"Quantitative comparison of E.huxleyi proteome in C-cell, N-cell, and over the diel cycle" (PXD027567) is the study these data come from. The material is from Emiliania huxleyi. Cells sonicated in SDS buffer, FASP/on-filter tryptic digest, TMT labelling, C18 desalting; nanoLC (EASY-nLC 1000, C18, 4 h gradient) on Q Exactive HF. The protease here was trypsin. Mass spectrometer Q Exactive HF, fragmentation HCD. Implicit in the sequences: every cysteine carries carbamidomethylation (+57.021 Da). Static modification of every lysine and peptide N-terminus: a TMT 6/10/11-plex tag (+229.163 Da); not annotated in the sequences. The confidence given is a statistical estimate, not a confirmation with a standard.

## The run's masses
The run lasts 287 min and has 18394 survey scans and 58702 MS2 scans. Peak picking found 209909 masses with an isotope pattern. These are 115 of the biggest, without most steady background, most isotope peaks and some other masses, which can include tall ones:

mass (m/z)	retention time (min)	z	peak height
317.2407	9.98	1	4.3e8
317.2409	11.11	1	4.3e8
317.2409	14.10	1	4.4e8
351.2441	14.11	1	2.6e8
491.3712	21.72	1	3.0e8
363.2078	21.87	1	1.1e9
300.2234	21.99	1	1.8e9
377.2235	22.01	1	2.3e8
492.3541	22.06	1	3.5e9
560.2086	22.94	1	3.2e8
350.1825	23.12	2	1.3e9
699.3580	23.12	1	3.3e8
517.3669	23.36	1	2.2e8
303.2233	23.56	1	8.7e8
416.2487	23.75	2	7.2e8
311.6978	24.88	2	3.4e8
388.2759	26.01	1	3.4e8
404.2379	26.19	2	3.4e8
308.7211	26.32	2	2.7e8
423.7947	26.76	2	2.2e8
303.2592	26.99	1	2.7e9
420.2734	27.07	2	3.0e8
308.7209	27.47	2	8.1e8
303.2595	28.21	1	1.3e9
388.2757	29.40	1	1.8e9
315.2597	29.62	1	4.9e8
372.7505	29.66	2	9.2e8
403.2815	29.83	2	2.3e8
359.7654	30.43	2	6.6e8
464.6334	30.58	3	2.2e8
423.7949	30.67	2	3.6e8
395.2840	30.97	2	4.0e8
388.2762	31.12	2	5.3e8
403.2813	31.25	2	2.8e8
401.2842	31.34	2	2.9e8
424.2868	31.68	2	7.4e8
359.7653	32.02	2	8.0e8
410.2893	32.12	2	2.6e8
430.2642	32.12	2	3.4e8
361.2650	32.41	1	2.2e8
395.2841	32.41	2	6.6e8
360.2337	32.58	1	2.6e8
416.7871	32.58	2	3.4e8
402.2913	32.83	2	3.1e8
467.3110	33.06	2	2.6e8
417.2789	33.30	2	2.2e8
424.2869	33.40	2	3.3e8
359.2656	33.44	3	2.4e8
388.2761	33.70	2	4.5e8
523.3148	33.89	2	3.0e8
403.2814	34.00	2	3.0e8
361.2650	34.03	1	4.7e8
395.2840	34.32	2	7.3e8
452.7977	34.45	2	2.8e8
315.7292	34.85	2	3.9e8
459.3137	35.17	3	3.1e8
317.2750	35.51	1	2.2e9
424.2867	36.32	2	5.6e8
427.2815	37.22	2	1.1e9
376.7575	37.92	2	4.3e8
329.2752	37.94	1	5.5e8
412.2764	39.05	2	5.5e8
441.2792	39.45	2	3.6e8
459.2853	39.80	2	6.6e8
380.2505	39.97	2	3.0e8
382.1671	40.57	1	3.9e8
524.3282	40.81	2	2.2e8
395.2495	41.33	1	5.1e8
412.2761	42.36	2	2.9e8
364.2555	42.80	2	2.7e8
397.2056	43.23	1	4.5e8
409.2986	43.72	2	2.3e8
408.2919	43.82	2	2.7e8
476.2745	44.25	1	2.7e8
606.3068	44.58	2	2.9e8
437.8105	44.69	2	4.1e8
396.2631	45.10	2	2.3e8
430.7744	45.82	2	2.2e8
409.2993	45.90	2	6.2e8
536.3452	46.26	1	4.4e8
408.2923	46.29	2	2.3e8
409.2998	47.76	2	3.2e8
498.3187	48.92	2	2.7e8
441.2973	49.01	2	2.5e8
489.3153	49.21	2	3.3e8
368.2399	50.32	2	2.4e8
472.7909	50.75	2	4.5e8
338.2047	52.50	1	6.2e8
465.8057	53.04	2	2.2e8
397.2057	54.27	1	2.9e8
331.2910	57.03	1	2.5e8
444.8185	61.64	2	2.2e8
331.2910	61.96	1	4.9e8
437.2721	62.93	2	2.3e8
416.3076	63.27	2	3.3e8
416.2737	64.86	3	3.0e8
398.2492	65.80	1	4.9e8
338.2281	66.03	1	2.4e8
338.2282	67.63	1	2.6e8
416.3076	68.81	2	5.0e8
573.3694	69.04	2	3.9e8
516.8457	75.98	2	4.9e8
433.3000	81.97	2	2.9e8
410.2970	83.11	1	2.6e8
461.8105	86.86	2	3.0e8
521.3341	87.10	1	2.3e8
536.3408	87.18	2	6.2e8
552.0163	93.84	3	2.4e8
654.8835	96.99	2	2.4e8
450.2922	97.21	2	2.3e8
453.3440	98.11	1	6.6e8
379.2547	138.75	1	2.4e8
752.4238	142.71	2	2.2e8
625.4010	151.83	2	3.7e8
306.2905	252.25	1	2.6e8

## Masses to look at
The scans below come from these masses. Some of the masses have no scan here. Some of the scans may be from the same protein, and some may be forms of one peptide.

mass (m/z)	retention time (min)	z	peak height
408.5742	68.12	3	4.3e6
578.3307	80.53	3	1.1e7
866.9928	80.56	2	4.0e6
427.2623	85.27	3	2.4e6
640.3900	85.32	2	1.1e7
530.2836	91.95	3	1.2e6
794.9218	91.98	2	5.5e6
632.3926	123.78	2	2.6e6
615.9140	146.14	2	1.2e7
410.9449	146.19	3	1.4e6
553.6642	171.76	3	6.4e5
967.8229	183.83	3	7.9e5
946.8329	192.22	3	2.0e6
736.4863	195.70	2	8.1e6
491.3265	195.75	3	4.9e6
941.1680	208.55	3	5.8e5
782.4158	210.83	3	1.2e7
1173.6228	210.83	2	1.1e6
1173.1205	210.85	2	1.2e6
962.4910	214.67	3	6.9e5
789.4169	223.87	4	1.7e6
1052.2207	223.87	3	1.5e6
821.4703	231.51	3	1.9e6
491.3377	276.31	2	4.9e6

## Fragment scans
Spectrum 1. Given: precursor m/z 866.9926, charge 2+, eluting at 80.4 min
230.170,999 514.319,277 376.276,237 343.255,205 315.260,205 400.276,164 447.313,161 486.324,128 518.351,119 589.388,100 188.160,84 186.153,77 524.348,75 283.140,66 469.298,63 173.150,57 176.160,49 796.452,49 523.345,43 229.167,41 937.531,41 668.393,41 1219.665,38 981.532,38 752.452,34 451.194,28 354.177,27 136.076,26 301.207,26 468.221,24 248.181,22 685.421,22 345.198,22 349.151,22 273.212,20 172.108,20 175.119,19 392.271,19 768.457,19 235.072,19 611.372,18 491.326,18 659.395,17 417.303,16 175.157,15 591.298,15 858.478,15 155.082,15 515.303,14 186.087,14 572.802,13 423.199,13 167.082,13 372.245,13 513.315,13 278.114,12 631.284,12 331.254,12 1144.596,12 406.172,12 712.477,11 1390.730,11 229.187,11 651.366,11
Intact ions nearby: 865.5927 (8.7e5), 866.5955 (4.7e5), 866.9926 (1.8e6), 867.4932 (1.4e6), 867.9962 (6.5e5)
Assignments:
| m/z | ion |
|---|---|
| 376.276 | y1 +K |
| 447.313 | y2 +A |
| 518.351 | y3 +A |
| 589.388 | y4 +A |
| 752.452 | y5 +Y |
| 937.531 | y7 +AN |
| 1219.665 | y10 +PGQ |
| 1390.730 | y12 +GN |
| 343.255 | b1 +I |
| 400.276 | b2 +G |
| 514.319 | b3 +N |
| 611.372 | b4 +P |
| 668.393 | b5 +G |
| 796.452 | b6 +Q |
| 981.532 | b8 +AN |
| 1144.596 | b9 +Y |
| 651.366 | b5-17 |
| 315.260 | a1 |
| 486.324 | a3 |
| 768.457 | a6 |
| 858.478 | p-17^2 |
| 155.082 | int PG |
| 186.087 | int GQ |
| 278.114 | int NY |
| 283.140 | int PGQ |
| 349.151 | int ANY |
| 354.177 | int PGQA |
| 468.221 | int PGQAN |
| 631.284 | int PGQANY |
| 136.076 | imm(Y) |
| 230.170 | tag ion |
Possible identities: {"IGNPGQANYAAAK": 0.99}
Protein: 3-oxoacyl-[acyl-carrier-protein] reductase (EMIHUDRAFT_438770, R1CUW5)

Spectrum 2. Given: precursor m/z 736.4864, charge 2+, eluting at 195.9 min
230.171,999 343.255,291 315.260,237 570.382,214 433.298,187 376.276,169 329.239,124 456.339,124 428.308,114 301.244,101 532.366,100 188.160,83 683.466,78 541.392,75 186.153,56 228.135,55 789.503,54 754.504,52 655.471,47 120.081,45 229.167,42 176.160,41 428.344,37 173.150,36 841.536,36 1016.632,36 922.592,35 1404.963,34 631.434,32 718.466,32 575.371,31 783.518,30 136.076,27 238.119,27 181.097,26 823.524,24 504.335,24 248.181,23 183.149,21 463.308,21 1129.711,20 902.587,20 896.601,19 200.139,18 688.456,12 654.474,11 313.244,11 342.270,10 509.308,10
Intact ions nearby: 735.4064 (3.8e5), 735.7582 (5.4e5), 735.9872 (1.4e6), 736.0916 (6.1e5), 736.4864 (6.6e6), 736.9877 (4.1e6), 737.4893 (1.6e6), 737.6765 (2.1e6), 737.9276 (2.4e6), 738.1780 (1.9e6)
Assignments:
| m/z | ion |
|---|---|
| 376.276 | y1 +K |
| 433.298 | y2 +G |
| 532.366 | y3 +V |
| 631.434 | y4 +V |
| 718.466 | y5 +S |
| 789.503 | y6 +A |
| 902.587 | y7 +I |
| 1016.632 | y8 +N |
| 1129.711 | y9 +I |
| 343.255 | b1 +I |
| 456.339 | b2 +I |
| 570.382 | b3 +N |
| 683.466 | b4 +I |
| 754.504 | b5 +A |
| 841.536 | b6 +S |
| 823.524 | b6-18 |
| 922.592 | b7-18 |
| 315.260 | a1 |
| 428.344 | a2 |
| 655.471 | a4 |
| 200.139 | int IN-28 |
| 228.135 | int IN |
| 230.171 | tag ion |
Possible identities: {"IINIASVVGK": 0.99}
Protein: 3-oxoacyl-[acyl-carrier-protein] reductase (EMIHUDRAFT_438770, R1CUW5)

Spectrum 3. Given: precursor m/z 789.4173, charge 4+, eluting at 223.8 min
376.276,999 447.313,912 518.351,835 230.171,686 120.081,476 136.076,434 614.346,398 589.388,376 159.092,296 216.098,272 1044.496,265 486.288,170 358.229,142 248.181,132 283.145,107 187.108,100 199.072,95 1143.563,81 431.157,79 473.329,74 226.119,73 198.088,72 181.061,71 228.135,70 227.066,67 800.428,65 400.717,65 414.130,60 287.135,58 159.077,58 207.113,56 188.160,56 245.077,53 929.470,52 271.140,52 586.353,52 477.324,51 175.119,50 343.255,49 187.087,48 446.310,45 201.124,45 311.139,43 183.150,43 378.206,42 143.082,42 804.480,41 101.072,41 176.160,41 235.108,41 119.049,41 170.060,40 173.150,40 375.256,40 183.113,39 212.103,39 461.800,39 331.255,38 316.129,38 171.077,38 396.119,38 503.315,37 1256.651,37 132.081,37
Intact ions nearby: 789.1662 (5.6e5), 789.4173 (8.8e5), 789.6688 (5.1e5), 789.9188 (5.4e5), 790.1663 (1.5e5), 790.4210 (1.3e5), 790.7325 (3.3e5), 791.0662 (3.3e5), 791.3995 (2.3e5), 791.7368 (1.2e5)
Assignments:
| m/z | ion |
|---|---|
| 376.276 | y1 +K |
| 447.313 | y2 +A |
| 518.351 | y3 +A |
| 589.388 | y4 +A |
| 804.480 | y6 +SQ |
| 358.229 | b1 +Q |
| 486.288 | b2 +Q |
| 614.346 | b3 +Q |
| 800.428 | b4 +W |
| 929.470 | b5 +E |
| 1044.496 | b6 +D |
| 1143.563 | b7 +V |
| 1256.651 | b8 +I |
| 586.353 | a3 |
| 143.082 | int AA |
| 159.077 | int AS |
| 198.088 | int NT-18 |
| 207.113 | int YA-28 |
| 216.098 | int NT |
| 227.066 | int ED-18 |
| 228.135 | int IN |
| 235.108 | int YA |
| 245.077 | int ED |
| 271.140 | int NGV |
| 283.145 | int FY-28 |
| 287.135 | int ASQ |
| 311.139 | int FY |
| 316.129 | int WE |
| 431.157 | int WED |
| 101.072 | imm(Q) |
| 120.081 | imm(F) |
| 136.076 | imm(Y) |
| 159.092 | imm(W) |
| 230.171 | tag ion |
Possible identities: {"QQQWEDVINTNLNGVFYASQAAAK selected as M+1": 0.95}
Protein: 3-oxoacyl-[acyl-carrier-protein] reductase (EMIHUDRAFT_438770, R1CUW5)

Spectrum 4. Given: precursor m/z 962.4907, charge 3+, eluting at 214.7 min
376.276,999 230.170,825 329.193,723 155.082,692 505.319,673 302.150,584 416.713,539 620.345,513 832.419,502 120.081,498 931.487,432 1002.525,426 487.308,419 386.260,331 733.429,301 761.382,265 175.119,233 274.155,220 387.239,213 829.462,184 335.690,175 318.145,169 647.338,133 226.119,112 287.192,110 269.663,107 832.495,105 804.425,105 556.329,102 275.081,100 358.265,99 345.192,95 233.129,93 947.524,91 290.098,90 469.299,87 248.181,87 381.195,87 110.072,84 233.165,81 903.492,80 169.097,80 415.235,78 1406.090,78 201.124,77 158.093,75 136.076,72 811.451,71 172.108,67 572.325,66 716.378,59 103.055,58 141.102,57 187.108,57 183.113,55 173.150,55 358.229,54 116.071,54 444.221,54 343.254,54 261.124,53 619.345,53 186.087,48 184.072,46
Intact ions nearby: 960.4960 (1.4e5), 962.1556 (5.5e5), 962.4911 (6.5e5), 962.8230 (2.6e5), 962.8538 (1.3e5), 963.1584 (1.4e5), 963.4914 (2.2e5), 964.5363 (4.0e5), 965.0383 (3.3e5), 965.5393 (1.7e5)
Assignments:
| m/z | ion |
|---|---|
| 376.276 | y1 +K |
| 505.319 | y2 +E |
| 620.345 | y3 +D |
| 733.429 | y4 +L |
| 832.495 | y5 +V |
| 947.524 | y6 +D |
| 287.192 | b1 +G |
| 386.260 | b2 +V |
| 487.308 | b3 +T |
| 647.338 | b4 +C |
| 761.382 | b5 +N |
| 832.419 | b6 +A |
| 931.487 | b7 +V |
| 1002.525 | b8 +A |
| 469.299 | b3-18 |
| 358.265 | a2 |
| 619.345 | a4 |
| 804.425 | a6 |
| 903.492 | a7 |
| 141.102 | int AP-28 |
| 155.082 | int PG |
| 158.093 | int NA-28 |
| 169.097 | int AP |
| 183.113 | int VT-18 |
| 186.087 | int NA |
| 201.124 | int VT |
| 226.119 | int APG |
| 275.081 | int CN |
| 290.098 | int SSD |
| 302.150 | int PGF |
| 415.235 | int PGFI |
| 120.081 | imm(F) |
| 230.170 | tag ion |
Possible identities: {"GVTCNAVAPGFISSDMTDVLDEK selected as M+1": 0.99}
Protein: 3-oxoacyl-[acyl-carrier-protein] reductase (EMIHUDRAFT_438770, R1CUW5)

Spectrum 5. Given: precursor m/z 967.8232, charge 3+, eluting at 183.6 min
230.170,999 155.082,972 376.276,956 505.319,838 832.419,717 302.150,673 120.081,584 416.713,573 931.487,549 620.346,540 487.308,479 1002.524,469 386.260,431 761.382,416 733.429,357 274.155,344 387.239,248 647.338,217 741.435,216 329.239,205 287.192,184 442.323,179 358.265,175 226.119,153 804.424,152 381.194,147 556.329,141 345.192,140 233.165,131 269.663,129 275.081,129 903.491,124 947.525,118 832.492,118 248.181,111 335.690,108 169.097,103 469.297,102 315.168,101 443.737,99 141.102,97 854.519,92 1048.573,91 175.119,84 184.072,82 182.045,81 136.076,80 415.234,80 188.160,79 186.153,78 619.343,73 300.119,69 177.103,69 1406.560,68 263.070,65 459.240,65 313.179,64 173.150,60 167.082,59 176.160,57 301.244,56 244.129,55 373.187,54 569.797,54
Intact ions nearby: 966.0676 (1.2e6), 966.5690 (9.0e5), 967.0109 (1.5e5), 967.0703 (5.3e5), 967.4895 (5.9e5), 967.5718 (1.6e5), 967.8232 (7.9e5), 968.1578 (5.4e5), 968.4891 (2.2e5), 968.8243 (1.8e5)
Assignments:
| m/z | ion |
|---|---|
| 376.276 | y1 +K |
| 505.319 | y2 +E |
| 620.346 | y3 +D |
| 733.429 | y4 +L |
| 832.492 | y5 +V |
| 947.525 | y6 +D |
| 1048.573 | y7 +T |
| 287.192 | b1 +G |
| 386.260 | b2 +V |
| 487.308 | b3 +T |
| 647.338 | b4 +C |
| 761.382 | b5 +N |
| 832.419 | b6 +A |
| 931.487 | b7 +V |
| 1002.524 | b8 +A |
| 469.297 | b3-18 |
| 358.265 | a2 |
| 619.343 | a4 |
| 804.424 | a6 |
| 903.491 | a7 |
| 141.102 | int AP-28 |
| 155.082 | int PG |
| 169.097 | int AP |
| 226.119 | int APG |
| 263.070 | int DM[+15.9949] |
| 275.081 | int CN |
| 302.150 | int PGF |
| 373.187 | int APGF |
| 415.234 | int PGFI |
| 120.081 | imm(F) |
| 230.170 | tag ion |
Possible identities: {"GVTCNAVAPGFISSDM[+15.9949]TDVLDEK selected as M+1": 0.75, "GVTCNAVAP[+15.9949]GFISSDMTDVLDEK selected as M+1": 0.20}
Positional isomers that this scan does not fully resolve.
Protein: 3-oxoacyl-[acyl-carrier-protein] reductase (EMIHUDRAFT_438770, R1CUW5)

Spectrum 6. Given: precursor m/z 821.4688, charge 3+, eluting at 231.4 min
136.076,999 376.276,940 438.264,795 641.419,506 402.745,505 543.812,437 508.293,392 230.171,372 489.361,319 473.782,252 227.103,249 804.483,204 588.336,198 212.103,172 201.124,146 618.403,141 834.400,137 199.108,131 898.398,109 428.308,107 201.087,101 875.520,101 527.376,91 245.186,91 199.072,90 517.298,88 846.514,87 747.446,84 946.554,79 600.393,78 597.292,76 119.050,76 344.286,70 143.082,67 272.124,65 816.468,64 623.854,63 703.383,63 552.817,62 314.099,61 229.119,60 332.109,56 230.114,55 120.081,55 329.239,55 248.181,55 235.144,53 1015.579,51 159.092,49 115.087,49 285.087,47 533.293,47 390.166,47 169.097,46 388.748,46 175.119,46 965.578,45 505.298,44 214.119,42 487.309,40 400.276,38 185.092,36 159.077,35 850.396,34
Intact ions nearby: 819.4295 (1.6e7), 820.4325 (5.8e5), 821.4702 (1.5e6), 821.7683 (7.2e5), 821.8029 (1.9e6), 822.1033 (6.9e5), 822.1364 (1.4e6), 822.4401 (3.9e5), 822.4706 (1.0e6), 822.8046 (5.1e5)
Assignments:
| m/z | ion |
|---|---|
| 376.276 | y1 +K |
| 489.361 | y2 +I |
| 245.186 | y2^2 |
| 618.403 | y3 +E |
| 747.446 | y4 +E |
| 846.514 | y5 +V |
| 329.239 | b1 +V |
| 428.308 | b2 +V |
| 527.376 | b3 +V |
| 641.419 | b4 +N |
| 804.483 | b5 +Y |
| 875.520 | b6 +A |
| 946.554 | b7 +A |
| 600.393 | y3-18 |
| 1015.579 | b8-18 |
| 115.087 | int AA-28 |
| 143.082 | int AA |
| 159.077 | int AS |
| 201.087 | int AE |
| 201.124 | int VE-28 |
| 212.103 | int AAS-18 |
| 214.119 | int VN |
| 229.119 | int VE |
| 230.114 | int AAS |
| 272.124 | int AAE |
| 136.076 | imm(Y) |
| 230.171 | tag ion |
Possible identities: {"VVVNYAASAAAAEAVVEEIK": 0.99}
Protein: 3-oxoacyl-[acyl-carrier-protein] reductase (EMIHUDRAFT_438770, R1CUW5)

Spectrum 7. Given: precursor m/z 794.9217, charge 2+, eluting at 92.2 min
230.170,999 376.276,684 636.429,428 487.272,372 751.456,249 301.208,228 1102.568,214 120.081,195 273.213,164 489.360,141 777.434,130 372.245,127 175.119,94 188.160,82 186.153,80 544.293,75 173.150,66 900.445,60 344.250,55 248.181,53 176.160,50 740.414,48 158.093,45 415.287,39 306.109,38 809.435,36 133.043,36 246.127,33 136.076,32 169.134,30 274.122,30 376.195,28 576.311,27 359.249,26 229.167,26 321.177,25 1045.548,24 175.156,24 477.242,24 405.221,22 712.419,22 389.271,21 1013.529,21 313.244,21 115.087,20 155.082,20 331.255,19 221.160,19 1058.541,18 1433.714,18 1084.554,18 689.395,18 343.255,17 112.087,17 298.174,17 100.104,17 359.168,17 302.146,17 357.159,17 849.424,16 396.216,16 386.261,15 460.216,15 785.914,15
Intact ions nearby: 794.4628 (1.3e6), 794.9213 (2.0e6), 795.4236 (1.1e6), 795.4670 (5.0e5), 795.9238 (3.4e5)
Assignments:
| m/z | ion |
|---|---|
| 175.119 | y1 +R |
| 376.195 | y4 +GGS |
| 477.242 | y5 +T |
| 576.311 | y6 +V |
| 689.395 | y7 +I |
| 849.424 | y8 +C |
| 1045.548 | y10 +PV |
| 1102.568 | y11 +G |
| 301.208 | b1 +A |
| 372.245 | b2 +A |
| 487.272 | b3 +D |
| 544.293 | b4 +G |
| 740.414 | b6 +PV |
| 900.445 | b7 +C |
| 1013.529 | b8 +I |
| 158.093 | y1-17 |
| 302.146 | y3-17 |
| 359.168 | y4-17 |
| 460.216 | y5-17 |
| 1084.554 | y11-18 |
| 273.213 | a1 |
| 344.250 | a2 |
| 712.419 | a6 |
| 785.914 | p-18^2 |
| 357.159 | int PVC |
| 112.087 | imm(R-17) |
| 133.043 | imm(C(cam)) |
| 230.170 | tag ion |
Possible identities: {"AADGPVCIVTGGSR": 0.99}
Protein: 3-oxoacyl-[acyl-carrier-protein] reductase (EMIHUDRAFT_438770, R1CUW5)

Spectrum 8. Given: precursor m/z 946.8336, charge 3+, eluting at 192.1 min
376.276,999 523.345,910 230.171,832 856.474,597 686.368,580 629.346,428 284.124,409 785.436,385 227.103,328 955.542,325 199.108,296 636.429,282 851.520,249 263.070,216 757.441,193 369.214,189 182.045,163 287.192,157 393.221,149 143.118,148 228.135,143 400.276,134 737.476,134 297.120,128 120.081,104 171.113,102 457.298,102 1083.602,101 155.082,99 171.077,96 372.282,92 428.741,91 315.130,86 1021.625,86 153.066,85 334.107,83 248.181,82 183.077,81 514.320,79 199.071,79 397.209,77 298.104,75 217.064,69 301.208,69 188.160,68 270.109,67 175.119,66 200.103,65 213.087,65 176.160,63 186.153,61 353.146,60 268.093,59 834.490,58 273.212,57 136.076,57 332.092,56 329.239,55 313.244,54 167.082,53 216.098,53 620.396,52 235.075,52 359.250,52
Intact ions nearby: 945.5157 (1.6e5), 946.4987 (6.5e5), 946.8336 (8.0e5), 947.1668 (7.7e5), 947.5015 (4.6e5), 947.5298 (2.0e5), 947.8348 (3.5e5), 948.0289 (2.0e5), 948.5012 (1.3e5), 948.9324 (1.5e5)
Assignments:
| m/z | ion |
|---|---|
| 376.276 | y1 +K |
| 523.345 | y2 +F |
| 636.429 | y3 +L |
| 737.476 | y4 +T |
| 851.520 | y5 +N |
| 1021.625 | y7 +GI |
| 287.192 | b1 +G |
| 400.276 | b2 +L |
| 457.298 | b3 +G |
| 514.320 | b4 +G |
| 629.346 | b5 +D |
| 686.368 | b6 +G |
| 785.436 | b7 +V |
| 856.474 | b8 +A |
| 955.542 | b9 +V |
| 1083.602 | b10 +Q |
| 359.250 | y1-17 |
| 834.490 | y5-17 |
| 372.282 | a2 |
| 757.441 | a7 |
| 143.118 | int LG-28 |
| 171.113 | int LG |
| 199.108 | int PE-28 |
| 200.103 | int QA |
| 216.098 | int NT |
| 217.064 | int M[+15.9949]S-18 |
| 227.103 | int PE |
| 228.135 | int VQ |
| 235.075 | int M[+15.9949]S |
| 263.070 | int DM[+15.9949] |
| 284.124 | int PEG |
| 315.130 | int QAD |
| 334.107 | int ADM[+15.9949] |
| 397.209 | int PEGI |
| 120.081 | imm(F) |
| 230.171 | tag ion |
Possible identities: {"GLGGDGVAVQADM[+15.9949]SSPEGINTLFK selected as M+1": 0.98}
Protein: 3-oxoacyl-[acyl-carrier-protein] reductase (EMIHUDRAFT_438770, R1CUW5)

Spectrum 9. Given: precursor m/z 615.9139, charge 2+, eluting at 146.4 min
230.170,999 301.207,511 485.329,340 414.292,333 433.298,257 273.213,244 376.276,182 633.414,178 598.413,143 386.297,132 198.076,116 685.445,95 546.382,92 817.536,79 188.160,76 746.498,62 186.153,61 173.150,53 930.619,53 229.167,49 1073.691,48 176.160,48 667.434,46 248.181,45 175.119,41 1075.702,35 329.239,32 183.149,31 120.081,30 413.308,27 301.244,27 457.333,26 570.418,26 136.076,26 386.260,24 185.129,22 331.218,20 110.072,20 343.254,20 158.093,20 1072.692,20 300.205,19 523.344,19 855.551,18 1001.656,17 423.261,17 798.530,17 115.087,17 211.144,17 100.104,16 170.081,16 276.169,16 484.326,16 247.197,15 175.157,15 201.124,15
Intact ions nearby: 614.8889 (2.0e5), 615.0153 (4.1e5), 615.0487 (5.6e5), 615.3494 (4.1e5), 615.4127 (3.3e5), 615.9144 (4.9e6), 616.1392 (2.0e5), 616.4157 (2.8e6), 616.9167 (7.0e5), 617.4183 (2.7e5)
Assignments:
| m/z | ion |
|---|---|
| 376.276 | y1 +K |
| 433.298 | y2 +G |
| 546.382 | y3 +L |
| 633.414 | y4 +S |
| 746.498 | y5 +L |
| 817.536 | y6 +A |
| 930.619 | y7 +I |
| 301.207 | b1 +A |
| 414.292 | b2 +I |
| 485.329 | b3 +A |
| 598.413 | b4 +L |
| 685.445 | b5 +S |
| 798.530 | b6 +L |
| 855.551 | b7 +G |
| 667.434 | b5-18 |
| 273.213 | a1 |
| 386.297 | a2 |
| 457.333 | a3 |
| 570.418 | a4 |
| 185.129 | int IA |
| 201.124 | int LS |
| 230.170 | tag ion |
Possible identities: {"AIALSLGK": 0.99}
Protein: 3-oxoacyl-[acyl-carrier-protein] reductase (EMIHUDRAFT_438770, R1CUW5)

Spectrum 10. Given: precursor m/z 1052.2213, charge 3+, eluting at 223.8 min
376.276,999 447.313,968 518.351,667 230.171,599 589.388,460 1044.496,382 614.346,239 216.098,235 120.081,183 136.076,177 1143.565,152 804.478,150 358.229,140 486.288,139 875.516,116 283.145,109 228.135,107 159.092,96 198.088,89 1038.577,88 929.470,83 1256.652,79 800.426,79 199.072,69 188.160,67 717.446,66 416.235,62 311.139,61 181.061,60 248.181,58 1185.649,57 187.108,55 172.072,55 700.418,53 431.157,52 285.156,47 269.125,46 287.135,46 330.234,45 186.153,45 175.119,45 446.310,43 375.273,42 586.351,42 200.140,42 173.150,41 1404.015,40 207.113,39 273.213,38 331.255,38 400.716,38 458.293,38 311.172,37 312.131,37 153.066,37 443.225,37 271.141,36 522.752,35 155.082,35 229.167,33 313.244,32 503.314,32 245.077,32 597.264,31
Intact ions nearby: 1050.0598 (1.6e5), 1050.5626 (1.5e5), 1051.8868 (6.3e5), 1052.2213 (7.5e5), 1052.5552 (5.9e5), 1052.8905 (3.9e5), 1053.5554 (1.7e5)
Assignments:
| m/z | ion |
|---|---|
| 376.276 | y1 +K |
| 447.313 | y2 +A |
| 518.351 | y3 +A |
| 589.388 | y4 +A |
| 717.446 | y5 +Q |
| 804.478 | y6 +S |
| 875.516 | y7 +A |
| 1038.577 | y8 +Y |
| 1185.649 | y9 +F |
| 358.229 | b1 +Q |
| 486.288 | b2 +Q |
| 614.346 | b3 +Q |
| 800.426 | b4 +W |
| 929.470 | b5 +E |
| 1044.496 | b6 +D |
| 1143.565 | b7 +V |
| 1256.652 | b8 +I |
| 700.418 | y5-17 |
| 330.234 | a1 |
| 458.293 | a2 |
| 586.351 | a3 |
| 172.072 | int NG |
| 198.088 | int NT-18 |
| 200.140 | int IN-28 |
| 216.098 | int NT |
| 228.135 | int IN |
| 245.077 | int ED |
| 269.125 | int ASQ-18 |
| 271.141 | int NGV |
| 283.145 | int FY-28 |
| 285.156 | int LNG |
| 287.135 | int ASQ |
| 311.139 | int FY |
| 431.157 | int WED |
| 443.225 | int INTN |
| 120.081 | imm(F) |
| 136.076 | imm(Y) |
| 159.092 | imm(W) |
| 230.171 | tag ion |
Possible identities: {"QQQWEDVINTNLNGVFYASQAAAK selected as M+1": 0.98}
Protein: 3-oxoacyl-[acyl-carrier-protein] reductase (EMIHUDRAFT_438770, R1CUW5)

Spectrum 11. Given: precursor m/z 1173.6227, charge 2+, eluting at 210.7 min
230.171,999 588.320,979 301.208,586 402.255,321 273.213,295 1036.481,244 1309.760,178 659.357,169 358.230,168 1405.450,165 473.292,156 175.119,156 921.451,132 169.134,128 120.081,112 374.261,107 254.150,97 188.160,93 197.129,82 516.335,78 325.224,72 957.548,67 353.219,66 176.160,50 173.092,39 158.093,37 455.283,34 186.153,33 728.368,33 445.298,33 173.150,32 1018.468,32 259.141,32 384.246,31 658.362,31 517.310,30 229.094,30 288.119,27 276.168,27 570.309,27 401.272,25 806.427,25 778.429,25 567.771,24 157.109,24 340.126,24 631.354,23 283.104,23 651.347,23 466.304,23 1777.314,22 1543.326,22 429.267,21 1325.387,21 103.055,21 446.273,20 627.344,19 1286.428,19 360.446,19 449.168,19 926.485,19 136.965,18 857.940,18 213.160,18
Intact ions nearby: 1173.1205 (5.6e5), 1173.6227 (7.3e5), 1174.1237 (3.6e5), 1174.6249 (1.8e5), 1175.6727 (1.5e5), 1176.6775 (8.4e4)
Assignments:
| m/z | ion |
|---|---|
| 175.119 | y1 +R |
| 276.168 | y2 +T |
| 446.273 | y4 +GI |
| 517.310 | y5 +A |
| 631.354 | y6 +N |
| 957.548 | y9 +LVN |
| 1309.760 | y13 |
| 301.208 | b1 +A |
| 402.255 | b2 +T |
| 473.292 | b3 +A |
| 588.320 | b4 +D |
| 659.357 | b5 +A |
| 806.427 | b6 +F |
| 921.451 | b7 +D |
| 1036.481 | b8 +D |
| 157.109 | y1-18 |
| 158.093 | y1-17 |
| 259.141 | y2-17 |
| 728.368 | y7-17 |
| 384.246 | b2-18 |
| 455.283 | b3-18 |
| 570.309 | b4-18 |
| 1018.468 | b8-18 |
| 273.213 | a1 |
| 374.261 | a2 |
| 445.298 | a3 |
| 778.429 | a6 |
| 169.134 | int PV-28 |
| 173.092 | int TA |
| 197.129 | int PV |
| 213.160 | int VL |
| 229.094 | int NN |
| 254.150 | int PVG |
| 288.119 | int TAD |
| 353.219 | int PVGV |
| 449.168 | int DAFD |
| 466.304 | int PVGVL |
| 120.081 | imm(F) |
| 230.171 | tag ion |
Possible identities: {"ATADAFDDPVGVLVNNAGITR selected as M+1": 0.99}
Protein: 3-oxoacyl-[acyl-carrier-protein] reductase (EMIHUDRAFT_438770, R1CUW5)

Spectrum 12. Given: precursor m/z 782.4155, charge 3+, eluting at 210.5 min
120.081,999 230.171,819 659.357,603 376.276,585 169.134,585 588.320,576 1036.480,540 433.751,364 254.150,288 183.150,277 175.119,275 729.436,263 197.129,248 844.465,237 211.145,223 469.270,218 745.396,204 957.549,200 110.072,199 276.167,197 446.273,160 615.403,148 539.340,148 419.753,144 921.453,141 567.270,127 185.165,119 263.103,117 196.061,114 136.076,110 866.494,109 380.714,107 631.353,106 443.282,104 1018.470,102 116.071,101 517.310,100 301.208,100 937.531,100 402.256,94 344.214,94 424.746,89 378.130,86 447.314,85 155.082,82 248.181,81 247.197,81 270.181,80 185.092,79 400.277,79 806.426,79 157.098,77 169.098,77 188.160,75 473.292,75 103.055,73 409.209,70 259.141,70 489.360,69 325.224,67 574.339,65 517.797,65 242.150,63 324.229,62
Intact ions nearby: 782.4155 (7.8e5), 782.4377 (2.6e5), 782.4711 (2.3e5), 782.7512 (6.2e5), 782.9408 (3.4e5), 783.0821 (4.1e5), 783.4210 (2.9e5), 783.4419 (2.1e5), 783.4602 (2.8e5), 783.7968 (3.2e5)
Assignments:
| m/z | ion |
|---|---|
| 175.119 | y1 +R |
| 276.167 | y2 +T |
| 446.273 | y4 +GI |
| 517.310 | y5 +A |
| 631.353 | y6 +N |
| 745.396 | y7 +N |
| 844.465 | y8 +V |
| 957.549 | y9 +L |
| 301.208 | b1 +A |
| 402.256 | b2 +T |
| 473.292 | b3 +A |
| 588.320 | b4 +D |
| 659.357 | b5 +A |
| 806.426 | b6 +F |
| 921.453 | b7 +D |
| 1036.480 | b8 +D |
| 259.141 | y2-17 |
| 1018.470 | b8-18 |
| 157.098 | int VG |
| 169.134 | int PV-28 |
| 197.129 | int PV |
| 242.150 | int AGI |
| 254.150 | int PVG |
| 263.103 | int FD |
| 270.181 | int GVL |
| 378.130 | int FDD |
| 120.081 | imm(F) |
| 230.171 | tag ion |
Possible identities: {"ATADAFDDPVGVLVNNAGITR": 0.99}
Protein: 3-oxoacyl-[acyl-carrier-protein] reductase (EMIHUDRAFT_438770, R1CUW5)

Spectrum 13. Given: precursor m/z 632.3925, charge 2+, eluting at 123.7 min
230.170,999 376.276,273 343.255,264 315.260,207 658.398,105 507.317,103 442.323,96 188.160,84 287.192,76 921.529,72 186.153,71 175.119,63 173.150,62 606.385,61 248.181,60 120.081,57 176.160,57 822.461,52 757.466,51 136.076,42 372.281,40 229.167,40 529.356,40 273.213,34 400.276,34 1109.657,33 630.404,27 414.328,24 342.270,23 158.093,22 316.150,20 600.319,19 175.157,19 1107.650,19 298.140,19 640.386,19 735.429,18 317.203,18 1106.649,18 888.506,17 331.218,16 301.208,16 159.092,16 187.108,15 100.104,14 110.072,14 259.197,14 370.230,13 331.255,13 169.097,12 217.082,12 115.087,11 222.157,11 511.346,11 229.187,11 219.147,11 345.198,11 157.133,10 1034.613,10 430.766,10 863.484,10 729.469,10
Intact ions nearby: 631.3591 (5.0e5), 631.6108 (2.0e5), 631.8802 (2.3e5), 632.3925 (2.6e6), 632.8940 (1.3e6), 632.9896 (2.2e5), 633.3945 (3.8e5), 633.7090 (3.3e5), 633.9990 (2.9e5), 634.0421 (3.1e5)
Assignments:
| m/z | ion |
|---|---|
| 376.276 | y1 +K |
| 507.317 | y2 +M |
| 606.385 | y3 +V |
| 735.429 | y4 +E |
| 822.461 | y5 +S |
| 921.529 | y6 +V |
| 343.255 | b1 +I |
| 442.323 | b2 +V |
| 529.356 | b3 +S |
| 658.398 | b4 +E |
| 757.466 | b5 +V |
| 888.506 | b6 +M |
| 511.346 | b3-18 |
| 640.386 | b4-18 |
| 315.260 | a1 |
| 414.328 | a2 |
| 630.404 | a4 |
| 729.469 | a5 |
| 298.140 | int VSE-18 |
| 316.150 | int VSE |
| 230.170 | tag ion |
Possible identities: {"IVSEVMK": 0.99}
Protein: 3-oxoacyl-[acyl-carrier-protein] reductase (EMIHUDRAFT_438770, R1CUW5)

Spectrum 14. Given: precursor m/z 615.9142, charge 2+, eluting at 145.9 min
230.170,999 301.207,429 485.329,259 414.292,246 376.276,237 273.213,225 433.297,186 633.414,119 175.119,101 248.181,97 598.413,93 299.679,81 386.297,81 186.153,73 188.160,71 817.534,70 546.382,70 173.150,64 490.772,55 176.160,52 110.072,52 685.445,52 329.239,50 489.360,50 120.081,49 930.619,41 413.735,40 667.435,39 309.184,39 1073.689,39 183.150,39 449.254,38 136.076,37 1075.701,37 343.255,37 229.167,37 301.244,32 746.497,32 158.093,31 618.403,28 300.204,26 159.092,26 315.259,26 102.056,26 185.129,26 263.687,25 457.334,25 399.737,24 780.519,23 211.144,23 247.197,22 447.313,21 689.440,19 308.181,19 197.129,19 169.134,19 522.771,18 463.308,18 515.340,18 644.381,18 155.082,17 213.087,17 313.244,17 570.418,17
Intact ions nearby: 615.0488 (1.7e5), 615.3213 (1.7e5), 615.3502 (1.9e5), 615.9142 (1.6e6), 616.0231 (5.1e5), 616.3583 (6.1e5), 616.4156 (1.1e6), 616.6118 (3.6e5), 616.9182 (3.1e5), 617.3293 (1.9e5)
The same precursor as scan 9. The peaks in common include scan 9's b5, y1, y2, y3, y4, y5, y6 and y7.
Assignments:
| m/z | ion |
|---|---|
| 376.276 | y1 +K |
| 433.297 | y2 +G |
| 546.382 | y3 +L |
| 633.414 | y4 +S |
| 746.497 | y5 +L |
| 817.534 | y6 +A |
| 930.619 | y7 +I |
| 301.207 | b1 +A |
| 414.292 | b2 +I |
| 485.329 | b3 +A |
| 598.413 | b4 +L |
| 685.445 | b5 +S |
| 667.435 | b5-18 |
| 780.519 | b6-18 |
| 273.213 | a1 |
| 386.297 | a2 |
| 457.334 | a3 |
| 570.418 | a4 |
| 185.129 | int IA |
| 230.170 | tag ion |
Possible identities: {"AIALSLGK": 0.99}
Protein: 3-oxoacyl-[acyl-carrier-protein] reductase (EMIHUDRAFT_438770, R1CUW5)

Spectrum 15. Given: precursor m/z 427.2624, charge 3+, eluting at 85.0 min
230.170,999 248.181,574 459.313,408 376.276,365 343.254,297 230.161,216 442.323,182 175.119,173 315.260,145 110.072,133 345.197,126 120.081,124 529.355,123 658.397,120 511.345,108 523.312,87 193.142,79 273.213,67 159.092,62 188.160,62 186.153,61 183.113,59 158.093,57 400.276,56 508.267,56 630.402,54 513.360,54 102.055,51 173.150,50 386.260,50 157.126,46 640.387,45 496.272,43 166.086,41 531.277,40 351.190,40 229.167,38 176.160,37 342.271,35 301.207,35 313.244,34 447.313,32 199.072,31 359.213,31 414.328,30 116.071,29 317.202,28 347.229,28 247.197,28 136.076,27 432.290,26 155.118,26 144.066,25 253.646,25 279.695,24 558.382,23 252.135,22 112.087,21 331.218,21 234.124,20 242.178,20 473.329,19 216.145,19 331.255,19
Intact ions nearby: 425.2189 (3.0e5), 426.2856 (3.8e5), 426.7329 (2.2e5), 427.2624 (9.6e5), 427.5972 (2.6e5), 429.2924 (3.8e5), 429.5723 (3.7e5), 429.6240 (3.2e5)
Against scan 13, the neutral mass is about 15.99 Da heavier. Shared peaks include scan 13's b1, b2, b3, b4 and y1. Shifted by that mass: that scan's y2 to 523.312.
Assignments:
| m/z | ion |
|---|---|
| 376.276 | y1 +K |
| 523.312 | y2 +M[+15.9949] |
| 343.254 | b1 +I |
| 442.323 | b2 +V |
| 529.355 | b3 +S |
| 658.397 | b4 +E |
| 459.313 | y2-64 |
| 253.646 | y2-17^2 |
| 558.382 | y3-64 |
| 511.345 | b3-18 |
| 640.387 | b4-18 |
| 315.260 | a1 |
| 414.328 | a2 |
| 630.402 | a4 |
| 102.055 | imm(E) |
| 230.170 | tag ion |
Possible identities: {"IVSEVM[+15.9949]K": 0.99}
Protein: 3-oxoacyl-[acyl-carrier-protein] reductase (EMIHUDRAFT_438770, R1CUW5)

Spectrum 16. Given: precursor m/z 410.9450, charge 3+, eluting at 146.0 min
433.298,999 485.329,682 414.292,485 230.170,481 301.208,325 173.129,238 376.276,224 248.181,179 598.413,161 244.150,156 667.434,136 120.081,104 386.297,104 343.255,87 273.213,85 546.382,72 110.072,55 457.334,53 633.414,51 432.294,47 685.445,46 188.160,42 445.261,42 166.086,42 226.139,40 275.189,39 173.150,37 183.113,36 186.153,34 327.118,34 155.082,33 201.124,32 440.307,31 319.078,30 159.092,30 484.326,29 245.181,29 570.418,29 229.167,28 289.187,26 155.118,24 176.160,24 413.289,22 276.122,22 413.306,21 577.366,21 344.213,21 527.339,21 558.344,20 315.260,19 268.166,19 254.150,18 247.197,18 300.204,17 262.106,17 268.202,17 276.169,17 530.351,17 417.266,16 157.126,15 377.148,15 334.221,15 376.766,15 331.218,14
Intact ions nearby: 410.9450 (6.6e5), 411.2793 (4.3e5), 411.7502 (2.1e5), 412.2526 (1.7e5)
The same neutral mass as scan 9, in a different charge state and at about the same time. Recurring here: scan 9's b2, b3, b4, b5, y1, y2, y3 and y4.
Assignments:
| m/z | ion |
|---|---|
| 376.276 | y1 +K |
| 433.298 | y2 +G |
| 546.382 | y3 +L |
| 633.414 | y4 +S |
| 301.208 | b1 +A |
| 414.292 | b2 +I |
| 485.329 | b3 +A |
| 598.413 | b4 +L |
| 685.445 | b5 +S |
| 667.434 | b5-18 |
| 273.213 | a1 |
| 386.297 | a2 |
| 457.334 | a3 |
| 570.418 | a4 |
| 173.129 | int LS-28 |
| 183.113 | int LS-18 |
| 201.124 | int LS |
| 230.170 | tag ion |
Possible identities: {"AIALSLGK": 0.99}
Protein: 3-oxoacyl-[acyl-carrier-protein] reductase (EMIHUDRAFT_438770, R1CUW5)

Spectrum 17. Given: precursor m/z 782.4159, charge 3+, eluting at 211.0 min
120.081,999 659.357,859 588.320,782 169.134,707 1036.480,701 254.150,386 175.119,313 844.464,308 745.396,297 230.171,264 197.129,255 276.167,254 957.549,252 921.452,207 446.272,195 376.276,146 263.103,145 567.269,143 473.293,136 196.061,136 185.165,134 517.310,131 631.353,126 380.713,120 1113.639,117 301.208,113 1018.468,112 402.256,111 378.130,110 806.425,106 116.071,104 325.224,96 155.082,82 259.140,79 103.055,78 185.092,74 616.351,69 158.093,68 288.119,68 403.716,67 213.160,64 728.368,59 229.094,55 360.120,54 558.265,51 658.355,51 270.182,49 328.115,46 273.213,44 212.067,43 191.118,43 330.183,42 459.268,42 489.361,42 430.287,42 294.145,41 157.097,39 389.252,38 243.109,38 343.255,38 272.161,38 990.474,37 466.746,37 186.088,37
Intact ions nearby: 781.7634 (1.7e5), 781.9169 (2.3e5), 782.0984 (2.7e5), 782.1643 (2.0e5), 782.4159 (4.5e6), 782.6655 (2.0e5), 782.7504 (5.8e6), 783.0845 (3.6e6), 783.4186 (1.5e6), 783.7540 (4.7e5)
The same precursor as scan 12. Shared peaks include that scan's y1, y2, y4, y5, y6, y7, y8 and y9.
Assignments:
| m/z | ion |
|---|---|
| 175.119 | y1 +R |
| 276.167 | y2 +T |
| 389.252 | y3 +I |
| 446.272 | y4 +G |
| 517.310 | y5 +A |
| 631.353 | y6 +N |
| 745.396 | y7 +N |
| 844.464 | y8 +V |
| 957.549 | y9 +L |
| 1113.639 | y11 +GV |
| 301.208 | b1 +A |
| 402.256 | b2 +T |
| 473.293 | b3 +A |
| 588.320 | b4 +D |
| 659.357 | b5 +A |
| 806.425 | b6 +F |
| 921.452 | b7 +D |
| 1036.480 | b8 +D |
| 158.093 | y1-17 |
| 259.140 | y2-17 |
| 728.368 | y7-17 |
| 1018.468 | b8-18 |
| 273.213 | a1 |
| 157.097 | int VG |
| 169.134 | int PV-28 |
| 185.165 | int VL-28 |
| 186.088 | int NA |
| 197.129 | int PV |
| 213.160 | int VL |
| 229.094 | int NN |
| 243.109 | int NAG |
| 254.150 | int PVG |
| 263.103 | int FD |
| 270.182 | int GVL |
| 272.161 | int GIT |
| 288.119 | int TAD |
| 328.115 | int DDP |
| 378.130 | int FDD |
| 120.081 | imm(F) |
| 230.171 | tag ion |
Possible identities: {"ATADAFDDPVGVLVNNAGITR": 0.99}
Protein: 3-oxoacyl-[acyl-carrier-protein] reductase (EMIHUDRAFT_438770, R1CUW5)

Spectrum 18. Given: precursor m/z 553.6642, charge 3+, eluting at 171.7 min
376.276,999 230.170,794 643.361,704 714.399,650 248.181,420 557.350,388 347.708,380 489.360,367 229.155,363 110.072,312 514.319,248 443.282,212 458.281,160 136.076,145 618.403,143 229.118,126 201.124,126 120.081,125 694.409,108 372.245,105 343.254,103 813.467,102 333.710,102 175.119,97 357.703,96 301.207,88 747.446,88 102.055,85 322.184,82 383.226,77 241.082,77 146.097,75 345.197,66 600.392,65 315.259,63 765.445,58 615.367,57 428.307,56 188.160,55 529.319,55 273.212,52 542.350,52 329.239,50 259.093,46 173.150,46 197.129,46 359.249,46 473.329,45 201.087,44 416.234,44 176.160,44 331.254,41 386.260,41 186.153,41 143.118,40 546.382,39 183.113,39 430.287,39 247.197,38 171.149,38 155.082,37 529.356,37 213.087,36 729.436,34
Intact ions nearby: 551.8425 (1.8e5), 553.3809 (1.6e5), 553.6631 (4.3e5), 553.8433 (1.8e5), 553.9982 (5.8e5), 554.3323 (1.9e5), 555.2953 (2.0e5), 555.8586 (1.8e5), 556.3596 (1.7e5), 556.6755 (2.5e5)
Compared with scan 6, this peptide measures about 803.41 Da lighter. Shared peaks include that scan's y1, y2, y3 and y4.
Assignments:
| m/z | ion |
|---|---|
| 376.276 | y1 +K |
| 489.360 | y2 +I |
| 618.403 | y3 +E |
| 747.446 | y4 +E |
| 301.207 | b1 +A |
| 372.245 | b2 +A |
| 443.282 | b3 +A |
| 514.319 | b4 +A |
| 643.361 | b5 +E |
| 714.399 | b6 +A |
| 813.467 | b7 +V |
| 359.249 | y1-17 |
| 600.392 | y3-18 |
| 729.436 | y4-18 |
| 273.212 | a1 |
| 615.367 | a5 |
| 201.087 | int AE |
| 201.124 | int VE-28 |
| 229.118 | int VE |
| 241.082 | int EE-18 |
| 259.093 | int EE |
| 102.055 | imm(E) |
| 230.170 | tag ion |
Possible identities: {"AAAAEAVVEEIK": 0.99}
Protein: 3-oxoacyl-[acyl-carrier-protein] reductase (EMIHUDRAFT_438770, R1CUW5)

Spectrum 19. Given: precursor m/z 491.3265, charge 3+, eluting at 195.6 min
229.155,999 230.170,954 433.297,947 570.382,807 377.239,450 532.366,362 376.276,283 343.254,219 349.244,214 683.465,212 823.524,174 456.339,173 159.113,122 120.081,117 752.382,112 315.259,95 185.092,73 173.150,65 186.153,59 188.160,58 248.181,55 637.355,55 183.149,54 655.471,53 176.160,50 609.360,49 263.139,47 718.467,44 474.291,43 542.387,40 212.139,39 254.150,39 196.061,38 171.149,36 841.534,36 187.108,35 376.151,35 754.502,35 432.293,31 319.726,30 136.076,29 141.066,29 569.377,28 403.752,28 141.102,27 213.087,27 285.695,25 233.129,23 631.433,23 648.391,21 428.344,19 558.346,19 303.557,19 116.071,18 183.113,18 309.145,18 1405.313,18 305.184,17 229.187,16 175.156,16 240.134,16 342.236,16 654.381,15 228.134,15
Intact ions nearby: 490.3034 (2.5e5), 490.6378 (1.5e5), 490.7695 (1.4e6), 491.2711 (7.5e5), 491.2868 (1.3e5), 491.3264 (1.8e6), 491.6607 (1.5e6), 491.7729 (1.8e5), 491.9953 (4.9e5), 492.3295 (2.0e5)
The same neutral mass as scan 2, in a different charge state and at about the same time. Shared peaks include scan 2's b4, b5, b6, y1, y2, y3, y4 and y5.
Assignments:
| m/z | ion |
|---|---|
| 376.276 | y1 +K |
| 433.297 | y2 +G |
| 532.366 | y3 +V |
| 631.433 | y4 +V |
| 718.467 | y5 +S |
| 343.254 | b1 +I |
| 456.339 | b2 +I |
| 570.382 | b3 +N |
| 683.465 | b4 +I |
| 754.502 | b5 +A |
| 841.534 | b6 +S |
| 823.524 | b6-18 |
| 315.259 | a1 |
| 428.344 | a2 |
| 542.387 | a3 |
| 655.471 | a4 |
| 159.113 | int SV-28 |
| 187.108 | int SV |
| 228.134 | int IN |
| 230.170 | tag ion |
Possible identities: {"IINIASVVGK": 0.99}
Protein: 3-oxoacyl-[acyl-carrier-protein] reductase (EMIHUDRAFT_438770, R1CUW5)

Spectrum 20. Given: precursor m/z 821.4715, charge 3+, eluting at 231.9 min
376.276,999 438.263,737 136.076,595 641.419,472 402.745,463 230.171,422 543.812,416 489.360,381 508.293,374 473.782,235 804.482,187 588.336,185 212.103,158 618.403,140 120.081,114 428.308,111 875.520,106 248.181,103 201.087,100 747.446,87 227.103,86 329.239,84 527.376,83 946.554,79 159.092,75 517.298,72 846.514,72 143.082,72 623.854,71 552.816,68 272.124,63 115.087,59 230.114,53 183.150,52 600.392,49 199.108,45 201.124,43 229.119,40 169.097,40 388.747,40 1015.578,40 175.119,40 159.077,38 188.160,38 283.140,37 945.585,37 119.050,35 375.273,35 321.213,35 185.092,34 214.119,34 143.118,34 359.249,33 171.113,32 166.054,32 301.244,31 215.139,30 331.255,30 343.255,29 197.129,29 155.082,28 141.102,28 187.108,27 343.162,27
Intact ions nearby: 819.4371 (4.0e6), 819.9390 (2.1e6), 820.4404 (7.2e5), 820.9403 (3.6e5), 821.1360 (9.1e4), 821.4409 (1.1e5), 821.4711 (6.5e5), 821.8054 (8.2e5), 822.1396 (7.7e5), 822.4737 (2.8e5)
Same precursor as scan 6. The peaks in common include that scan's b5, b6, b7, y1, y2, y3, y4 and y5.
Assignments:
| m/z | ion |
|---|---|
| 376.276 | y1 +K |
| 489.360 | y2 +I |
| 618.403 | y3 +E |
| 747.446 | y4 +E |
| 846.514 | y5 +V |
| 945.585 | y6 +V |
| 329.239 | b1 +V |
| 428.308 | b2 +V |
| 527.376 | b3 +V |
| 641.419 | b4 +N |
| 804.482 | b5 +Y |
| 875.520 | b6 +A |
| 946.554 | b7 +A |
| 359.249 | y1-17 |
| 600.392 | y3-18 |
| 1015.578 | b8-18 |
| 301.244 | a1 |
| 115.087 | int AA-28 |
| 143.082 | int AA |
| 143.118 | int AV-28 |
| 159.077 | int AS |
| 171.113 | int AV |
| 201.087 | int AE |
| 201.124 | int VE-28 |
| 212.103 | int AAS-18 |
| 214.119 | int VN |
| 229.119 | int VE |
| 230.114 | int AAS |
| 272.124 | int AAE |
| 343.162 | int AAAE |
| 136.076 | imm(Y) |
| 230.171 | tag ion |
Possible identities: {"VVVNYAASAAAAEAVVEEIK": 0.99}
Protein: 3-oxoacyl-[acyl-carrier-protein] reductase (EMIHUDRAFT_438770, R1CUW5)

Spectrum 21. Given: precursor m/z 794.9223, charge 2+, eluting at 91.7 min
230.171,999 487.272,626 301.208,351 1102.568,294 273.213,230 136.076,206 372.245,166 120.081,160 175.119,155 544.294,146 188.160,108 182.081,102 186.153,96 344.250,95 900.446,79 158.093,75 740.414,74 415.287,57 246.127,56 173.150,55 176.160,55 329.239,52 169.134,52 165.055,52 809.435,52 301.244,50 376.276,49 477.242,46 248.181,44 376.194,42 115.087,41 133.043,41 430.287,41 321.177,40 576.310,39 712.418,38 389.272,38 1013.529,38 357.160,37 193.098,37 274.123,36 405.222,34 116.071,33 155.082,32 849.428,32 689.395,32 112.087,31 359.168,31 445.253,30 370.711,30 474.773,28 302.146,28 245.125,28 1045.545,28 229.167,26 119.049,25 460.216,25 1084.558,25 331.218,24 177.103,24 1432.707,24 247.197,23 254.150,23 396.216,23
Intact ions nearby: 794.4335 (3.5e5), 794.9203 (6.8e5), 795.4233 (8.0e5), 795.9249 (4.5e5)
The same precursor as scan 7. The peaks in common include scan 7's y1, y4, y5, y6, y7, y8, y10 and y11.
Assignments:
| m/z | ion |
|---|---|
| 175.119 | y1 +R |
| 376.194 | y4 +GGS |
| 477.242 | y5 +T |
| 576.310 | y6 +V |
| 689.395 | y7 +I |
| 849.428 | y8 +C |
| 1045.545 | y10 +PV |
| 1102.568 | y11 +G |
| 301.208 | b1 +A |
| 372.245 | b2 +A |
| 487.272 | b3 +D |
| 544.294 | b4 +G |
| 740.414 | b6 +PV |
| 900.446 | b7 +C |
| 1013.529 | b8 +I |
| 158.093 | y1-17 |
| 245.125 | y2-17 |
| 302.146 | y3-17 |
| 359.168 | y4-17 |
| 460.216 | y5-17 |
| 1084.558 | y11-18 |
| 273.213 | a1 |
| 344.250 | a2 |
| 712.418 | a6 |
| 155.082 | int GP |
| 246.127 | int CI-28 |
| 254.150 | int GPV |
| 274.123 | int CI |
| 357.160 | int PVC |
| 112.087 | imm(R-17) |
| 133.043 | imm(C(cam)) |
| 230.171 | tag ion |
Possible identities: {"AADGPVCIVTGGSR": 0.99}
Protein: 3-oxoacyl-[acyl-carrier-protein] reductase (EMIHUDRAFT_438770, R1CUW5)

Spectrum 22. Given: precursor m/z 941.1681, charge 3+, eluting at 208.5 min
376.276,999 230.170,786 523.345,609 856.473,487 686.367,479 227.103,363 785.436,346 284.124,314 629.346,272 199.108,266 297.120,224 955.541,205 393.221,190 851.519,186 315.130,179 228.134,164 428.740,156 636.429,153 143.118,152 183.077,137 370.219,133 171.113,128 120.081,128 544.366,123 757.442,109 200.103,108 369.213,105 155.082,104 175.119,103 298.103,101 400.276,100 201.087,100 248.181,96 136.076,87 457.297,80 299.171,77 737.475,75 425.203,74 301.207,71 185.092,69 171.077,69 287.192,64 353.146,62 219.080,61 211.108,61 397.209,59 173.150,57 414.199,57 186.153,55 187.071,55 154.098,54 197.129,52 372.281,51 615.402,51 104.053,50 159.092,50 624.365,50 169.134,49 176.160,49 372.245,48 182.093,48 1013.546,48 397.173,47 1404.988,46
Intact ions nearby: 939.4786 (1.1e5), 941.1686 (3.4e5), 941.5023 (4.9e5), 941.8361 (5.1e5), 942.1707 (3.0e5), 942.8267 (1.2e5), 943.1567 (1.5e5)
Assignments:
| m/z | ion |
|---|---|
| 376.276 | y1 +K |
| 523.345 | y2 +F |
| 636.429 | y3 +L |
| 737.475 | y4 +T |
| 851.519 | y5 +N |
| 624.365 | y9^2 |
| 287.192 | b1 +G |
| 400.276 | b2 +L |
| 457.297 | b3 +G |
| 629.346 | b5 +GD |
| 686.367 | b6 +G |
| 785.436 | b7 +V |
| 856.473 | b8 +A |
| 955.541 | b9 +V |
| 372.281 | a2 |
| 757.442 | a7 |
| 143.118 | int LG-28 |
| 171.113 | int LG |
| 185.092 | int SP |
| 187.071 | int AD |
| 199.108 | int PE-28 |
| 200.103 | int QA |
| 219.080 | int MS |
| 227.103 | int PE |
| 228.134 | int VQ |
| 284.124 | int PEG |
| 299.171 | int AVQ |
| 315.130 | int QAD |
| 397.209 | int PEGI |
| 414.199 | int VQAD |
| 104.053 | imm(M) |
| 120.081 | imm(F) |
| 230.170 | tag ion |
Possible identities: {"GLGGDGVAVQADMSSPEGINTLFK": 0.99}
Protein: 3-oxoacyl-[acyl-carrier-protein] reductase (EMIHUDRAFT_438770, R1CUW5)

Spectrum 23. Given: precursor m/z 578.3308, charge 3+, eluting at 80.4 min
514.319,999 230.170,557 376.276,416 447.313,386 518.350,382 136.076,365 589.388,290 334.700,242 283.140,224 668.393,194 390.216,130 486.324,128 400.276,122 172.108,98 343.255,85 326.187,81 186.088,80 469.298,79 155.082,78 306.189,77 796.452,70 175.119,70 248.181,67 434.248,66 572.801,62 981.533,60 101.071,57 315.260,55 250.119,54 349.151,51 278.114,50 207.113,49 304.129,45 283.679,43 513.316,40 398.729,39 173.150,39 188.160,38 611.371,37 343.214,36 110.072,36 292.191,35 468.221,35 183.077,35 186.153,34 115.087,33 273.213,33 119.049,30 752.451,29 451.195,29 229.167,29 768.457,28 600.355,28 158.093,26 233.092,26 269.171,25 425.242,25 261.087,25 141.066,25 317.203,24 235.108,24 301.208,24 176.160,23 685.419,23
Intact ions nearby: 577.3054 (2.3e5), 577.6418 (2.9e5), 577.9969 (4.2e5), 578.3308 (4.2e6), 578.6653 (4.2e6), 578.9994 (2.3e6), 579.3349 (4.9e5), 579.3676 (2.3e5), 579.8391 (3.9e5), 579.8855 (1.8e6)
Same neutral mass as scan 1, at another charge and at about the same time. The peaks in common include scan 1's b5, b6, b8, y1, y2, y3, y4 and y5.
Assignments:
| m/z | ion |
|---|---|
| 376.276 | y1 +K |
| 447.313 | y2 +A |
| 518.350 | y3 +A |
| 589.388 | y4 +A |
| 752.451 | y5 +Y |
| 343.255 | b1 +I |
| 400.276 | b2 +G |
| 514.319 | b3 +N |
| 611.371 | b4 +P |
| 668.393 | b5 +G |
| 796.452 | b6 +Q |
| 981.533 | b8 +AN |
| 425.242 | y6-17^2 |
| 315.260 | a1 |
| 486.324 | a3 |
| 768.457 | a6 |
| 155.082 | int PG |
| 158.093 | int GQ-28 |
| 186.088 | int GQ |
| 207.113 | int YA-28 |
| 235.108 | int YA |
| 250.119 | int NY-28 |
| 278.114 | int NY |
| 283.140 | int PGQ |
| 349.151 | int ANY |
| 468.221 | int PGQAN |
| 101.071 | imm(Q) |
| 136.076 | imm(Y) |
| 230.170 | tag ion |
Possible identities: {"IGNPGQANYAAAK": 0.99}
Protein: 3-oxoacyl-[acyl-carrier-protein] reductase (EMIHUDRAFT_438770, R1CUW5)

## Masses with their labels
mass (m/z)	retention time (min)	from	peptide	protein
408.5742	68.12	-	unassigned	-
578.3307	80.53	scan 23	IGNPGQANYAAAK	3-oxoacyl-[acyl-carrier-protein] reductase (R1CUW5)
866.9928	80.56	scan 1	IGNPGQANYAAAK	3-oxoacyl-[acyl-carrier-protein] reductase (R1CUW5)
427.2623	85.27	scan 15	IVSEVM[+15.9949]K	3-oxoacyl-[acyl-carrier-protein] reductase (R1CUW5)
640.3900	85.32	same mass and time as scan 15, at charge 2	IVSEVM[+15.9949]K	3-oxoacyl-[acyl-carrier-protein] reductase (R1CUW5)
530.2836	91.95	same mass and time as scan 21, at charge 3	AADGPVCIVTGGSR	3-oxoacyl-[acyl-carrier-protein] reductase (R1CUW5)
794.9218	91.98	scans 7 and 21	AADGPVCIVTGGSR	3-oxoacyl-[acyl-carrier-protein] reductase (R1CUW5)
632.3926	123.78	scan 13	IVSEVMK	3-oxoacyl-[acyl-carrier-protein] reductase (R1CUW5)
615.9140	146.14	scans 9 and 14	AIALSLGK	3-oxoacyl-[acyl-carrier-protein] reductase (R1CUW5)
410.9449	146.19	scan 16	AIALSLGK	3-oxoacyl-[acyl-carrier-protein] reductase (R1CUW5)
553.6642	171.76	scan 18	AAAAEAVVEEIK	3-oxoacyl-[acyl-carrier-protein] reductase (R1CUW5)
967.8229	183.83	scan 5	GVTCNAVAPGFISSDM[+15.9949]TDVLDEK selected as M+1 (site uncertain)	3-oxoacyl-[acyl-carrier-protein] reductase (R1CUW5)
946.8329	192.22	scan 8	GLGGDGVAVQADM[+15.9949]SSPEGINTLFK selected as M+1	3-oxoacyl-[acyl-carrier-protein] reductase (R1CUW5)
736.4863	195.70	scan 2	IINIASVVGK	3-oxoacyl-[acyl-carrier-protein] reductase (R1CUW5)
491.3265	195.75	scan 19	IINIASVVGK	3-oxoacyl-[acyl-carrier-protein] reductase (R1CUW5)
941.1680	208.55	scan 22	GLGGDGVAVQADMSSPEGINTLFK	3-oxoacyl-[acyl-carrier-protein] reductase (R1CUW5)
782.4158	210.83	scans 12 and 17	ATADAFDDPVGVLVNNAGITR	3-oxoacyl-[acyl-carrier-protein] reductase (R1CUW5)
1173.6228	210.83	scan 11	ATADAFDDPVGVLVNNAGITR selected as M+1	3-oxoacyl-[acyl-carrier-protein] reductase (R1CUW5)
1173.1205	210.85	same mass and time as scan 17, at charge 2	ATADAFDDPVGVLVNNAGITR	3-oxoacyl-[acyl-carrier-protein] reductase (R1CUW5)
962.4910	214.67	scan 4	GVTCNAVAPGFISSDMTDVLDEK selected as M+1	3-oxoacyl-[acyl-carrier-protein] reductase (R1CUW5)
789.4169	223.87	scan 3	QQQWEDVINTNLNGVFYASQAAAK selected as M+1	3-oxoacyl-[acyl-carrier-protein] reductase (R1CUW5)
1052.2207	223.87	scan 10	QQQWEDVINTNLNGVFYASQAAAK selected as M+1	3-oxoacyl-[acyl-carrier-protein] reductase (R1CUW5)
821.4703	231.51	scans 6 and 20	VVVNYAASAAAAEAVVEEIK	3-oxoacyl-[acyl-carrier-protein] reductase (R1CUW5)
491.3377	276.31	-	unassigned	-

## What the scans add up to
- Scans 1, 2, 3, 4, 5, 6, 7, 8, 9, 10, 11, 12, 13, 14, 15, 16, 17, 18, 19, 20, 21, 22 and 23: 11 peptides of 3-oxoacyl-[acyl-carrier-protein] reductase (EMIHUDRAFT_438770, R1CUW5). These scans cover residues 40-53, 58-65, 70-134, 143-166, 176-198 and 216-245 of its 290 residues.